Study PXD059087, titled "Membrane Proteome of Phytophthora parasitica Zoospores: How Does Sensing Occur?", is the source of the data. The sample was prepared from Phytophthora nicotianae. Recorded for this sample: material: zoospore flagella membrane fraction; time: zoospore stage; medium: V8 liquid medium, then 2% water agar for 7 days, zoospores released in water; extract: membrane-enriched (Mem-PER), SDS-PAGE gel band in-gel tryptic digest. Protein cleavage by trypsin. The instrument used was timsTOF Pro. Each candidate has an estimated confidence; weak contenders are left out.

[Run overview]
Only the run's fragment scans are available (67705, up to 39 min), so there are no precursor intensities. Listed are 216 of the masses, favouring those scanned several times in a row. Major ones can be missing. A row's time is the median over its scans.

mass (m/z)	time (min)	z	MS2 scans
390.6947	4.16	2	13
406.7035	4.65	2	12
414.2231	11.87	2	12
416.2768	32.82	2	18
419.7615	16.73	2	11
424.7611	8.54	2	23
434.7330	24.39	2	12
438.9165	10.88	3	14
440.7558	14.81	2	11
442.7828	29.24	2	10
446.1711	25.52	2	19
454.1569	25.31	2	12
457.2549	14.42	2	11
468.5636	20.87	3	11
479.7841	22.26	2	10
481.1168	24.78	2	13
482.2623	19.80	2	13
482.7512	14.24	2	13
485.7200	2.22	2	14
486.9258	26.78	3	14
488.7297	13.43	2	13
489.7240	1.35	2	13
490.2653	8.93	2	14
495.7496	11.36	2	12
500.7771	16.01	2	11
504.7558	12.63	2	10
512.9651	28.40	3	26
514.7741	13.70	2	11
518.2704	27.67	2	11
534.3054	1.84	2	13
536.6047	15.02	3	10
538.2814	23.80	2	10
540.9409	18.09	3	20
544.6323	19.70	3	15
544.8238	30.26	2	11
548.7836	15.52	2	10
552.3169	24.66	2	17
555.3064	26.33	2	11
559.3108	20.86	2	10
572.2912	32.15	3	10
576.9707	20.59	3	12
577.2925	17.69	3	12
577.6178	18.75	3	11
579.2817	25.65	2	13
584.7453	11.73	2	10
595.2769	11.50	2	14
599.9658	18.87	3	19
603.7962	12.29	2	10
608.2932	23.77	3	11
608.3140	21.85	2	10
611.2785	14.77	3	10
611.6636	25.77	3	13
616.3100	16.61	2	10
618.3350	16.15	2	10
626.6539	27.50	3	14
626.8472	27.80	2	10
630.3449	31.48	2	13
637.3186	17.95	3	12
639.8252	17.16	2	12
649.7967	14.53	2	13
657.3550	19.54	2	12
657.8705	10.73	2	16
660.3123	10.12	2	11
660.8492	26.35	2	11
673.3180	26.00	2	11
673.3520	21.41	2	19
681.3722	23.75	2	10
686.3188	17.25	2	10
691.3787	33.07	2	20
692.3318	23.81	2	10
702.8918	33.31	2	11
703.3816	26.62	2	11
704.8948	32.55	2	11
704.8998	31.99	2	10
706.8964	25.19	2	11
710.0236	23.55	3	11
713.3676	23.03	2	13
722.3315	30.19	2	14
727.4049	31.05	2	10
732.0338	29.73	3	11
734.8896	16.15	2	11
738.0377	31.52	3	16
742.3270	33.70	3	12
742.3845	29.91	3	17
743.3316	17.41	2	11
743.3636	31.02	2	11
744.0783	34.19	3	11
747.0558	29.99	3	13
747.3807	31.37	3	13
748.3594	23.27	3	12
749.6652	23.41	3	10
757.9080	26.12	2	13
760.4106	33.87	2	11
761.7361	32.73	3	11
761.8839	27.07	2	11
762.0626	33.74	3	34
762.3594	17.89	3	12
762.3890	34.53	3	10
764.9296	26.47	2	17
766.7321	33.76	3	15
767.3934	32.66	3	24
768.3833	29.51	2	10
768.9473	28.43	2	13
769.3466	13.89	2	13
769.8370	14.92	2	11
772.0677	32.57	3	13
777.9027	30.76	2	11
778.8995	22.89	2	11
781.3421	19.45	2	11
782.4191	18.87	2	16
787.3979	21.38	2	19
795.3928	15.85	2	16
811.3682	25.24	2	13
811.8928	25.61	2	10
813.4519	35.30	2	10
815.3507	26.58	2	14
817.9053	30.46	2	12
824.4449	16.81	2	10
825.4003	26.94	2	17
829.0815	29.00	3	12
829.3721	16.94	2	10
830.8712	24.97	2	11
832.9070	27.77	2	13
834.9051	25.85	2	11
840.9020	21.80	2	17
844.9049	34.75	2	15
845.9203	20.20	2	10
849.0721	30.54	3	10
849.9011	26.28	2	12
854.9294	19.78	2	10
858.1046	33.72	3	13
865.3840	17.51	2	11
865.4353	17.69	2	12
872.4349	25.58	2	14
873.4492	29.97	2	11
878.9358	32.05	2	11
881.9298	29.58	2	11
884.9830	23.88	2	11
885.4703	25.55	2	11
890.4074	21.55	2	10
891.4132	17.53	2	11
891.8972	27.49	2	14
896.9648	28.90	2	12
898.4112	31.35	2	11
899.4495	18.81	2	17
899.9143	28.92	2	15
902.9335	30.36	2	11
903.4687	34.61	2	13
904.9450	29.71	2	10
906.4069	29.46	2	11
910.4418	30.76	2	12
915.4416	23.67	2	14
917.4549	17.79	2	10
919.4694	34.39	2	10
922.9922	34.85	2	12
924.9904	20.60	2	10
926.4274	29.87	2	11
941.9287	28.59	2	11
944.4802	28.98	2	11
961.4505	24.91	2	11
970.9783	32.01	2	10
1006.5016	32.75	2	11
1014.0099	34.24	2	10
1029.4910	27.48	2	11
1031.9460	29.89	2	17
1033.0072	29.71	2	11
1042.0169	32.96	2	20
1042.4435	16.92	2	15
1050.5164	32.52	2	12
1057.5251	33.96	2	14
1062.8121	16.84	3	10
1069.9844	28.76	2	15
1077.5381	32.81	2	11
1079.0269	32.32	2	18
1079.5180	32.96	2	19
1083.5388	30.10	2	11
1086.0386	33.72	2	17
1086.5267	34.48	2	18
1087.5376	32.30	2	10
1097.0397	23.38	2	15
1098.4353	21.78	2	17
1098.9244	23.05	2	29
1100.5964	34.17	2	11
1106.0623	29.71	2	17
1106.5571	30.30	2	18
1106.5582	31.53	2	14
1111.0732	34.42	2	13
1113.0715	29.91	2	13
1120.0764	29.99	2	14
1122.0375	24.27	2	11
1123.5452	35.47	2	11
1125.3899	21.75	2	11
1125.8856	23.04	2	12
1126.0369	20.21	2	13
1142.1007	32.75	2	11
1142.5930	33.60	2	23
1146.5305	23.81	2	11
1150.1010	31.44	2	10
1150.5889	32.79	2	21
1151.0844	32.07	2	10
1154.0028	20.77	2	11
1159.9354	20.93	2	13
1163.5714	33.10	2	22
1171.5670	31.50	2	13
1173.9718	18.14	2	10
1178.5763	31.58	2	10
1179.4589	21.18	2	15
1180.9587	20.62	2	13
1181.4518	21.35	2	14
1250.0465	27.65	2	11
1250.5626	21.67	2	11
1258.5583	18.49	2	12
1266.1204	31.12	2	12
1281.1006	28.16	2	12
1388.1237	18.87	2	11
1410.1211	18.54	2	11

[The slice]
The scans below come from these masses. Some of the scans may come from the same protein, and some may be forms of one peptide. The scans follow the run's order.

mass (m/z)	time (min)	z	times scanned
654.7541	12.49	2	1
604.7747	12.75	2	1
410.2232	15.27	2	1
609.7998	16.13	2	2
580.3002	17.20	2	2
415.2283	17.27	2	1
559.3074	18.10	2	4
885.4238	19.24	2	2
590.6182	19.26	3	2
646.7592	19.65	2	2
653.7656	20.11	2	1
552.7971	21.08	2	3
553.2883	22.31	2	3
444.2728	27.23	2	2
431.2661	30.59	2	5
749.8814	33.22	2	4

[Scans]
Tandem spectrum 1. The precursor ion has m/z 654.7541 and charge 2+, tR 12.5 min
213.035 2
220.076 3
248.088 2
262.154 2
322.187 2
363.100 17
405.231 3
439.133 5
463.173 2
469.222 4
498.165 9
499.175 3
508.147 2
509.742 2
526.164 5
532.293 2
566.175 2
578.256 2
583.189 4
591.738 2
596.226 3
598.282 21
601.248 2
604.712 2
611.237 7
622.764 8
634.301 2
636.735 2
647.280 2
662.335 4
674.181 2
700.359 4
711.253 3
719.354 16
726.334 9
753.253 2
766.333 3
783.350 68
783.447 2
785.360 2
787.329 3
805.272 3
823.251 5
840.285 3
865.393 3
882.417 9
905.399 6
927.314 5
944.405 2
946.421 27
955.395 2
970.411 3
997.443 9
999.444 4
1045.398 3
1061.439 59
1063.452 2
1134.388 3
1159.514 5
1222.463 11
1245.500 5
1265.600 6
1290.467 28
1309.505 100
Best candidate: SC(cam)DYGQEM(ox)FR - 0.99
What each peak is: [(220.076, "a2"), (322.187, "y2"), (363.100, "b3"), (439.133, "C(cam)DY internal"), (469.222, "y3"), (498.165, "a4"), (508.147, "b4-H2O"), (526.164, "b4"), (583.189, "b5"), (611.237, "y9^2+"), (711.253, "b6"), (719.354, "y6-CH4SO"), (726.334, "y5"), (766.333, "y6-NH3"), (783.350, "y6"), (823.251, "b7-NH3"), (840.285, "b7"), (882.417, "y7-CH4SO"), (946.421, "y7"), (997.443, "y8-CH4SO"), (1061.439, "y8"), (1134.388, "b9")]

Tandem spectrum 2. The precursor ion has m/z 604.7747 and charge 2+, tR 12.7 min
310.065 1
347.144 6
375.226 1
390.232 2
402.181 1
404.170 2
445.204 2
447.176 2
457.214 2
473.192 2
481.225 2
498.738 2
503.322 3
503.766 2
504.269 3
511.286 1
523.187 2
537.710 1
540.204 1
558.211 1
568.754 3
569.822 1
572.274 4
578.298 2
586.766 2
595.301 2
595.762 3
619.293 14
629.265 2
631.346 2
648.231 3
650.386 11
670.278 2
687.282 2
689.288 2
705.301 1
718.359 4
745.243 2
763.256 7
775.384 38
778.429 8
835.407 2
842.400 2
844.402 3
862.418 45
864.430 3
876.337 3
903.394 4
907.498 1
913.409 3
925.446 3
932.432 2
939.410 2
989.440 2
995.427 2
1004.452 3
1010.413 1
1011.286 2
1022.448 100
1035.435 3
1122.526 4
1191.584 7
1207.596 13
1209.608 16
Best candidate: SVC(cam)SGVDEDIK - 0.99
What each peak is: [(347.144, "b3"), (375.226, "y3"), (473.192, "DEDI internal"), (504.269, "y4"), (619.293, "y5"), (687.282, "b7-H2O"), (705.301, "b7"), (718.359, "y6"), (775.384, "y7"), (844.402, "y8-H2O"), (862.418, "y8"), (1004.452, "y9-H2O"), (1022.448, "y9")]

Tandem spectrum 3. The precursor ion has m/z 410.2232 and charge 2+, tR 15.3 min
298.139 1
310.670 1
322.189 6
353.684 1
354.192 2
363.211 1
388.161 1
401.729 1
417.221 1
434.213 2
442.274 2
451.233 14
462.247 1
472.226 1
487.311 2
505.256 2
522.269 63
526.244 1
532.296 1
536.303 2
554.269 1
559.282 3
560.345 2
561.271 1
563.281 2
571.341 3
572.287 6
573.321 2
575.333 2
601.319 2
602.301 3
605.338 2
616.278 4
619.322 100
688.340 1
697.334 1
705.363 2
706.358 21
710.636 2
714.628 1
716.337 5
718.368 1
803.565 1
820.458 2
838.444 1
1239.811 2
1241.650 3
Best candidate: LSPAEFR - 0.95
What each peak is: [(298.139, "PAE internal"), (322.189, "y2"), (353.684, "y6^2+"), (434.213, "y3-NH3"), (451.233, "y3"), (522.269, "y4"), (601.319, "y5-H2O"), (602.301, "y5-NH3"), (619.322, "y5"), (688.340, "y6-H2O"), (706.358, "y6")]

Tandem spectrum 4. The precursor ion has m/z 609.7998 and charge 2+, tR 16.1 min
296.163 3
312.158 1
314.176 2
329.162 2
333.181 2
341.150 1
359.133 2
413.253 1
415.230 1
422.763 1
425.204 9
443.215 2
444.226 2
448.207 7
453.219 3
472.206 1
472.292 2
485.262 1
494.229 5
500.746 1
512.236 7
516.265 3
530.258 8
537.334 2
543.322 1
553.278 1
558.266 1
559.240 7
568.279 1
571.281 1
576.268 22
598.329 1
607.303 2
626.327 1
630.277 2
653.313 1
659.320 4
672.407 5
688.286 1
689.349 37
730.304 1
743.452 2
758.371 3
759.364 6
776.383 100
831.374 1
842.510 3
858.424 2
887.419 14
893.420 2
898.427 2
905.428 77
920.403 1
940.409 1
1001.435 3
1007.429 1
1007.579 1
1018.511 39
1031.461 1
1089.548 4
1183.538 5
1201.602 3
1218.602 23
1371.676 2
Best candidate: EALESLQDDAK - 0.99
What each peak is: [(296.163, "b3-H2O"), (314.176, "b3"), (333.181, "y3"), (425.204, "b4-H2O"), (443.215, "b4"), (448.207, "y4"), (453.219, "y8^2+"), (472.206, "LQDD internal"), (500.746, "y9-H2O^2+"), (512.236, "b5-H2O"), (530.258, "b5"), (558.266, "y5-H2O"), (559.240, "y5-NH3"), (576.268, "y5"), (689.349, "y6"), (758.371, "y7-H2O"), (759.364, "y7-NH3"), (776.383, "y7"), (887.419, "y8-H2O"), (905.428, "y8"), (1001.435, "b9"), (1018.511, "y9"), (1089.548, "y10")]

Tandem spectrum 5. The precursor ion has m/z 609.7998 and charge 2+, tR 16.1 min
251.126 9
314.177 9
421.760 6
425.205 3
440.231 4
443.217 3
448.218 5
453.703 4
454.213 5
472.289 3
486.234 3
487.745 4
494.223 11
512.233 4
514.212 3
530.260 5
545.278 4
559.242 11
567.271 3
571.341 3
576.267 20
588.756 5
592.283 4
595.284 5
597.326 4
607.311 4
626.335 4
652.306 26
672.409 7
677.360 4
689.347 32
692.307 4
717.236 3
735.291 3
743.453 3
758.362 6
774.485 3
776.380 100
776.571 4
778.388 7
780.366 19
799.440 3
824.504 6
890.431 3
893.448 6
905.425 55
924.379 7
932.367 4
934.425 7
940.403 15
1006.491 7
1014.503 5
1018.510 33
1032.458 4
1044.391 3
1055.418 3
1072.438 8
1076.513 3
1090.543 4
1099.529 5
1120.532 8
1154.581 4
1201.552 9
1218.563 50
Same precursor as scan 4 and at about the same time. Recurring here: scan 4's b3, b4, y5, y6, y7, y8 and y9.
Best candidate: EALESLQDDAK - 0.99
What each peak is: [(314.177, "b3"), (425.205, "b4-H2O"), (443.217, "b4"), (512.233, "b5-H2O"), (545.278, "y10^2+"), (559.242, "y5-NH3"), (576.267, "y5"), (689.347, "y6"), (758.362, "y7-H2O"), (776.380, "y7"), (905.425, "y8"), (1018.510, "y9")]

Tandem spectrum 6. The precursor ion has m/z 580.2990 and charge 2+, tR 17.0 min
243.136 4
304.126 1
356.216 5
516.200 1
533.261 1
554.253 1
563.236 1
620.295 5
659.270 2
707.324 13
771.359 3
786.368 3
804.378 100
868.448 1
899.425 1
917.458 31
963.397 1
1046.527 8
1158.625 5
Best candidate: LELPSSEDAAK - 0.99
What each peak is: [(243.136, "b2"), (356.216, "b3"), (516.200, "PSSED internal"), (533.261, "y5"), (620.295, "y6"), (707.324, "y7"), (786.368, "y8-H2O"), (804.378, "y8"), (917.458, "y9")]

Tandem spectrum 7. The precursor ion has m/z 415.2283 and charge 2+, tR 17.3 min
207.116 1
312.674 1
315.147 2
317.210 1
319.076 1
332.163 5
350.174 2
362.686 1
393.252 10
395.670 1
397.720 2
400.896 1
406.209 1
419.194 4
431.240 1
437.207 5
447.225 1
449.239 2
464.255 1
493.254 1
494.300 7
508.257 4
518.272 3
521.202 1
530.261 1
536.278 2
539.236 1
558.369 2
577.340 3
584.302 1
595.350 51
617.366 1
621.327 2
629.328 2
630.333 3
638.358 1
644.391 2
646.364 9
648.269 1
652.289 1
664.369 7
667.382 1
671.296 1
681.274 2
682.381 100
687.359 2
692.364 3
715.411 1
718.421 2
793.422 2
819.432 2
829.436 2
Best candidate: FSTTFVK - 0.99
What each peak is: [(207.116, "a2"), (332.163, "TTF-H2O internal"), (350.174, "TTF internal"), (393.252, "y3"), (419.194, "b4-H2O"), (437.207, "b4"), (449.239, "TTFV internal"), (494.300, "y4"), (577.340, "y5-H2O"), (595.350, "y5"), (664.369, "y6-H2O"), (682.381, "y6")]

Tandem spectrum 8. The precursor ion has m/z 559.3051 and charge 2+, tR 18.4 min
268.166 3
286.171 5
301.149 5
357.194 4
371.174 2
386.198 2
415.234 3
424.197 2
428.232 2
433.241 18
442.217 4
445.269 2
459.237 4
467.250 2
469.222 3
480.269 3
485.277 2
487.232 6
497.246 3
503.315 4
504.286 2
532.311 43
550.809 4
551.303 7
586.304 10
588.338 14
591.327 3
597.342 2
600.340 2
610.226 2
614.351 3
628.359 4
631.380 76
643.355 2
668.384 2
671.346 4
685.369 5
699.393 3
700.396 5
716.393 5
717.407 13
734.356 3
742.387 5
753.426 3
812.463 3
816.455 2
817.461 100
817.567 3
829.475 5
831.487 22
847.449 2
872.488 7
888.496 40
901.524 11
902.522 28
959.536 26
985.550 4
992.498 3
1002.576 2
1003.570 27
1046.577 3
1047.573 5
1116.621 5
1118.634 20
Best candidate: ASAAWVVGSAAK - 0.99
What each peak is: [(301.149, "b4"), (357.194, "AWV internal"), (415.234, "y5-H2O"), (428.232, "AAWV internal"), (433.241, "y5"), (459.237, "a5"), (469.222, "b5-H2O"), (480.269, "y10^2+"), (487.232, "b5"), (532.311, "y6"), (586.304, "b6"), (614.351, "y7-NH3"), (631.380, "y7"), (685.369, "b7"), (742.387, "b8"), (817.461, "y8"), (888.496, "y9"), (959.536, "y10"), (1046.577, "y11")]

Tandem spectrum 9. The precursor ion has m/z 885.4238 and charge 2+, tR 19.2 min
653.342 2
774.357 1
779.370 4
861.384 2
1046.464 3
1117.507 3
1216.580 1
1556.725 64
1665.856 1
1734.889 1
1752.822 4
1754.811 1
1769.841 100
Best candidate: NVPGWVAGQSPYHSDR - 0.90
What each peak is: [(653.342, "b6"), (774.357, "y6"), (861.384, "y7"), (1046.464, "y9"), (1117.507, "y10"), (1216.580, "y11"), (1556.725, "y14"), (1769.841, "parent")]

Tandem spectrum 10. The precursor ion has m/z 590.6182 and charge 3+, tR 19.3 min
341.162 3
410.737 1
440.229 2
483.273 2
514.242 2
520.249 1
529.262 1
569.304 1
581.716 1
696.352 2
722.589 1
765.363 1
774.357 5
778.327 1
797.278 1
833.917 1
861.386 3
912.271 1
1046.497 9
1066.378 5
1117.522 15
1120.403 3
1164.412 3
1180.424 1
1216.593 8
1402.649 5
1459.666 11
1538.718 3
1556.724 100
Same neutral mass as scan 9, in a different charge state and at about the same time. Shared peaks include scan 9's y6, y7, y10, y11 and y14.
Best candidate: NVPGWVAGQSPYHSDR - 0.99
What each peak is: [(341.162, "PGW internal"), (440.229, "VPGW internal"), (514.242, "y4"), (774.357, "y6"), (861.386, "y7"), (1117.522, "y10"), (1216.593, "y11"), (1402.649, "y12"), (1459.666, "y13"), (1538.718, "y14-H2O"), (1556.724, "y14")]

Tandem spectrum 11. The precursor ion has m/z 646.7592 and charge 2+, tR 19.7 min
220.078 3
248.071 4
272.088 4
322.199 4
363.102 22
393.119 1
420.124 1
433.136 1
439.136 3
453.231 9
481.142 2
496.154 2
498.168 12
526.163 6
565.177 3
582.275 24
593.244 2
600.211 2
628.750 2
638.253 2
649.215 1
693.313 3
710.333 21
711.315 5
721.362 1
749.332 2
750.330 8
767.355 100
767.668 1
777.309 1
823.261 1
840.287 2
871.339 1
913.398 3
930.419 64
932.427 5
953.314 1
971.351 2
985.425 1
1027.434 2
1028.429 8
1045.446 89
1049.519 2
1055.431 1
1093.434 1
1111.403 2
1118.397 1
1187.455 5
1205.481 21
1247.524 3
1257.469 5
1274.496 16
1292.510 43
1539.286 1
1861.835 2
Against scan 1, the neutral mass is about 15.99 Da lighter. Recurring here: scan 1's b3, b4 and b7. Moved by the same mass: that scan's b9 to 1118.397, y3 to 453.231, y5 to 710.333, y6 to 767.355, y7 to 930.419.
Best candidate: SC(cam)DYGQEMFR - 0.99
What each peak is: [(220.078, "a2"), (248.071, "b2"), (363.102, "b3"), (453.231, "y3"), (496.154, "C(cam)DYG internal"), (498.168, "a4"), (526.163, "b4"), (565.177, "b5-H2O"), (582.275, "y4"), (693.313, "y5-NH3"), (710.333, "y5"), (750.330, "y6-NH3"), (767.355, "y6"), (823.261, "b7-NH3"), (840.287, "b7"), (913.398, "y7-NH3"), (930.419, "y7"), (953.314, "b8-H2O"), (1027.434, "y8-H2O"), (1028.429, "y8-NH3"), (1045.446, "y8"), (1118.397, "b9"), (1205.481, "y9"), (1292.510, "parent")]

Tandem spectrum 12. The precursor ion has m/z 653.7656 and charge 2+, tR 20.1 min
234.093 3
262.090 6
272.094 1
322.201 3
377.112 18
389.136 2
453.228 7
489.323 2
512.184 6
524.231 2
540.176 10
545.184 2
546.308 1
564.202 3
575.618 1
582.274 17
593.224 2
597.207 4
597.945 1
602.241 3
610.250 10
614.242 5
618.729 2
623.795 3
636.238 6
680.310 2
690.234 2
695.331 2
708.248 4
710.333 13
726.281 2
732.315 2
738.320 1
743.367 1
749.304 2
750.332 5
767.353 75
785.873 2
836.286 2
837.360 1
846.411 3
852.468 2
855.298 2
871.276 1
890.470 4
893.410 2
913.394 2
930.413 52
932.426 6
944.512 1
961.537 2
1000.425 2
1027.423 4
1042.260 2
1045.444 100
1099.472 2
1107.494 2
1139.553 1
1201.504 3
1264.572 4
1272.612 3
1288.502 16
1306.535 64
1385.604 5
Relative to scan 11, the neutral mass is about 14.01 Da heavier. Shared peaks include that scan's y3, y4, y5, y6, y7 and y8. Moved by the same mass: that scan's b2 to 262.090, b3 to 377.112, b4 to 540.176.
Best candidate: SC(pam)DYGQEMFR - 0.90
What each peak is: [(234.093, "a2"), (262.090, "b2"), (377.112, "b3"), (453.228, "y3"), (512.184, "a4"), (540.176, "b4"), (582.274, "y4"), (597.207, "b5"), (610.250, "y9^2+"), (710.333, "y5"), (750.332, "y6-NH3"), (767.353, "y6"), (836.286, "b7-H2O"), (913.394, "y7-NH3"), (930.413, "y7"), (1027.423, "y8-H2O"), (1045.444, "y8")]

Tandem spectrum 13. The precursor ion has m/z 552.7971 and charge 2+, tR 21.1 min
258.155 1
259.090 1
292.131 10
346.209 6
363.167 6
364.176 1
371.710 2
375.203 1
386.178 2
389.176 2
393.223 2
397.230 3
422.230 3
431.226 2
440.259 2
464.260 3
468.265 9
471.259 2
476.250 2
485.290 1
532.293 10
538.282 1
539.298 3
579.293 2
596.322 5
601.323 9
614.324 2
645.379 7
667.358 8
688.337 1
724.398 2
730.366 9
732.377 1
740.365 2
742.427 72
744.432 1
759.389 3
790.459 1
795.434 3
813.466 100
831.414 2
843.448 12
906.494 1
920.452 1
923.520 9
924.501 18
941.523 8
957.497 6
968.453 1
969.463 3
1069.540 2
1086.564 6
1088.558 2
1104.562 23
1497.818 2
Best candidate: YQAPLWAQK - 0.99
What each peak is: [(292.131, "b2"), (346.209, "y3"), (363.167, "b3"), (371.710, "y6^2+"), (468.265, "APLW internal"), (471.259, "y8^2+"), (532.293, "y4"), (596.322, "PLWAQ internal"), (645.379, "y5"), (742.427, "y6"), (759.389, "b6"), (813.466, "y7"), (924.501, "y8-NH3"), (941.523, "y8")]

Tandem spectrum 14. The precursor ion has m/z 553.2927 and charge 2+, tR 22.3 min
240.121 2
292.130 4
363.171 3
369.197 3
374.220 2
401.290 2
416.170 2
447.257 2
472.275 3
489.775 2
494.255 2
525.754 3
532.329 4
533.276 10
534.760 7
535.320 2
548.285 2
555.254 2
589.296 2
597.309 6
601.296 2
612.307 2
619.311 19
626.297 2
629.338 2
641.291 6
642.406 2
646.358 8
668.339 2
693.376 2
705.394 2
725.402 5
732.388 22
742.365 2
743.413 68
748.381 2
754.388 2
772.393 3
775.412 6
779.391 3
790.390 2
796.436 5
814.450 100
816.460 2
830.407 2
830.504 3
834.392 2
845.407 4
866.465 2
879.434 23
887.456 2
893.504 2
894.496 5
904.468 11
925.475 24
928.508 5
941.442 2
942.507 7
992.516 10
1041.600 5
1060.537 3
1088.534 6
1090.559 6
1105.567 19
Compared with scan 13, the neutral mass is about 0.99 Da heavier. Shared peaks include scan 13's b2 and b3. Shifted by that mass: that scan's y4 to 533.276, y5 to 646.358, y6 to 743.413, y7 to 814.450, y8 to 942.507.
Best candidate: YQAPLWAQ(deam)K - 0.95
What each peak is: [(292.130, "b2"), (363.171, "b3"), (533.276, "y4"), (597.309, "PLWAQ(deam) internal"), (629.338, "y5-NH3"), (646.358, "y5"), (742.365, "b6-NH3"), (743.413, "y6"), (814.450, "y7"), (925.475, "y8-NH3"), (942.507, "y8"), (1105.567, "parent")]

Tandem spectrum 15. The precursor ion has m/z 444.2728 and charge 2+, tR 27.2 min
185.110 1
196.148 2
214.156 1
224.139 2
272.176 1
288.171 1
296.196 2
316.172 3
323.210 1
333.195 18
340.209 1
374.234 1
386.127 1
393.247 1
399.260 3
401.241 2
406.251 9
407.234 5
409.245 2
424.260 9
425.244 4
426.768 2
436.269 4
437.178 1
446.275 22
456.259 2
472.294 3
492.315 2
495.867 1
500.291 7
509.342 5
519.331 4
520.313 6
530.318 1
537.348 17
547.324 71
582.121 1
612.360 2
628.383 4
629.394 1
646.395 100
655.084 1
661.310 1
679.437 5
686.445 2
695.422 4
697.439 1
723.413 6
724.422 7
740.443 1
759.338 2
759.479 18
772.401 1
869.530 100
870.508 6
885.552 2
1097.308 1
Best candidate: QIVTLWK - 0.99
What each peak is: [(214.156, "a2"), (224.139, "b2-H2O"), (323.210, "b3-H2O"), (333.195, "y2"), (424.260, "b4-H2O"), (425.244, "b4-NH3"), (446.275, "y3"), (500.291, "VTLW internal"), (537.348, "b5-H2O"), (547.324, "y4"), (628.383, "y5-H2O"), (646.395, "y5"), (723.413, "b6-H2O"), (759.479, "y6")]

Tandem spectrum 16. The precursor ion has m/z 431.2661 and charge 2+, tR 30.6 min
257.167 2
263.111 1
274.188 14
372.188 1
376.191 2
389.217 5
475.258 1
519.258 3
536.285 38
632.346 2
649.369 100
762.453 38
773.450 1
Best candidate: VLIFDVR - 0.99
What each peak is: [(274.188, "y2"), (372.188, "y3-NH3"), (376.191, "IFD internal"), (389.217, "y3"), (475.258, "IFDV internal"), (519.258, "y4-NH3"), (536.285, "y4"), (632.346, "y5-NH3"), (649.369, "y5"), (762.453, "y6")]

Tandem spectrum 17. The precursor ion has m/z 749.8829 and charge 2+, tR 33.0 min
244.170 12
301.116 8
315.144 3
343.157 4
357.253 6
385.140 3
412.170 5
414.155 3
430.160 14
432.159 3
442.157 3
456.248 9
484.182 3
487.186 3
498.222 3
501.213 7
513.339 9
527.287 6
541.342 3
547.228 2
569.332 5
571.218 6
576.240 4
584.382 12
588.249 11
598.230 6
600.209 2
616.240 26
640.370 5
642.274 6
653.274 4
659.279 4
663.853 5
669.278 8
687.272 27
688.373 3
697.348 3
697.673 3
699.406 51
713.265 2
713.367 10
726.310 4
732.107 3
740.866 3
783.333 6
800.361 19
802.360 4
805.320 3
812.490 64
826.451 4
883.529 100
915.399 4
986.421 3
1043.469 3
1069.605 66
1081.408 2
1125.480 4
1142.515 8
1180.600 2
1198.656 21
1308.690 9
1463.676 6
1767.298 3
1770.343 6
Best candidate: DGQEWAIDAGVIPK - 0.99
What each peak is: [(244.170, "y2"), (301.116, "b3"), (357.253, "y3"), (430.160, "b4"), (501.213, "GQEW internal"), (513.339, "y5"), (584.382, "y6"), (598.230, "b5-H2O"), (616.240, "b5"), (659.279, "a6"), (663.853, "y12^2+"), (687.272, "b6"), (699.406, "y7"), (740.866, "parent-H2O^2+"), (783.333, "b7-NH3"), (800.361, "b7"), (812.490, "y8"), (883.529, "y9"), (915.399, "b8"), (986.421, "b9"), (1069.605, "y10"), (1125.480, "b11-NH3"), (1142.515, "b11"), (1198.656, "y11"), (1308.690, "y12-H2O")]

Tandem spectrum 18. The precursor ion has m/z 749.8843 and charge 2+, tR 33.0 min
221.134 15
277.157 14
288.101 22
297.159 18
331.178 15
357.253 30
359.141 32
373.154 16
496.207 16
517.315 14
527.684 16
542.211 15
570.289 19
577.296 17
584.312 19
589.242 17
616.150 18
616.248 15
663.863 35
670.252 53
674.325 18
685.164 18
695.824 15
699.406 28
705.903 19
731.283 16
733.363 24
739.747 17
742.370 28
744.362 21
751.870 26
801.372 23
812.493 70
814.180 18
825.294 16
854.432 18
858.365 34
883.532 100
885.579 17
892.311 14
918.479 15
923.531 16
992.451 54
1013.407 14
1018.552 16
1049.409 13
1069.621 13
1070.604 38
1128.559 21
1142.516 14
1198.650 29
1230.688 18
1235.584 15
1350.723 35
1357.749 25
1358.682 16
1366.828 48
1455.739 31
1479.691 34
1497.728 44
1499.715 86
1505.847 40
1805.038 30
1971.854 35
The same precursor as scan 17 and at about the same time. Recurring here: scan 17's b11, y3, y7, y8, y9, y10, y11 and y12^2+.
Best candidate: DGQEWAIDAGVIPK - 0.99
What each peak is: [(357.253, "y3"), (616.248, "b5"), (663.863, "y12^2+"), (670.252, "b6-NH3"), (699.406, "y7"), (812.493, "y8"), (883.532, "y9"), (1069.621, "y10"), (1142.516, "b11"), (1198.650, "y11")]

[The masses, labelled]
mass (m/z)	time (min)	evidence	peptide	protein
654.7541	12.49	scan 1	SC(cam)DYGQEM(ox)FR	MARVEL domain-containing protein (W2N2B4)
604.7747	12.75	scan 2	SVC(cam)SGVDEDIK	MARVEL domain-containing protein (W2N2B4)
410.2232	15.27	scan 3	LSPAEFR	Nucleotide exchange factor SIL1 (W2NM92)
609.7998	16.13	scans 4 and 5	EALESLQDDAK	Nucleotide exchange factor SIL1 (W2NM92)
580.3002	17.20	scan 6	LELPSSEDAAK	Nucleotide exchange factor SIL1 (W2NM92)
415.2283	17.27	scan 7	FSTTFVK	Nucleotide exchange factor SIL1 (W2NM92)
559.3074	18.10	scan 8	ASAAWVVGSAAK	Nucleotide exchange factor SIL1 (W2NM92)
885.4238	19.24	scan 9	NVPGWVAGQSPYHSDR	NADH dehydrogenase [ubiquinone] 1 alpha subcomplex subunit 13 (A0A0W8CWL8)
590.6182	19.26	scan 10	NVPGWVAGQSPYHSDR	NADH dehydrogenase [ubiquinone] 1 alpha subcomplex subunit 13 (A0A0W8CWL8)
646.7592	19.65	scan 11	SC(cam)DYGQEMFR	MARVEL domain-containing protein (W2N2B4)
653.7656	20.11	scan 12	SC(pam)DYGQEMFR	MARVEL domain-containing protein (W2N2B4)
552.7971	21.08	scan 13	YQAPLWAQK	NADH dehydrogenase [ubiquinone] 1 alpha subcomplex subunit 13 (A0A0W8CWL8)
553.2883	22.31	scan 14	YQAPLWAQ(deam)K	NADH dehydrogenase [ubiquinone] 1 alpha subcomplex subunit 13 (A0A0W8CWL8)
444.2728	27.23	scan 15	QIVTLWK	Nucleotide exchange factor SIL1 (W2NM92)
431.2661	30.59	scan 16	VLIFDVR	MARVEL domain-containing protein (W2N2B4)
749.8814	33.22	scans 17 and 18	DGQEWAIDAGVIPK	Nucleotide exchange factor SIL1 (W2NM92)

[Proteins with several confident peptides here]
- Scans 1, 2, 11, 12 and 16: 3 peptides of MARVEL domain-containing protein (L914_11604, W2N2B4). These scans cover residues 32-41, 64-70 and 106-116 of its 190 residues.
- Scans 3, 4, 5, 6, 7, 8, 15, 17 and 18: 7 peptides of Nucleotide exchange factor SIL1 (L914_06525, W2NM92). These scans cover residues 201-207, 209-215, 223-233, 296-307, 311-324, 331-341 and 436-442 of its 511 residues.
- Scans 9, 10, 13 and 14: 2 peptides of NADH dehydrogenase [ubiquinone] 1 alpha subcomplex subunit 13 (AM587_10004733, A0A0W8CWL8). These scans cover residues 104-128 of its 129 residues.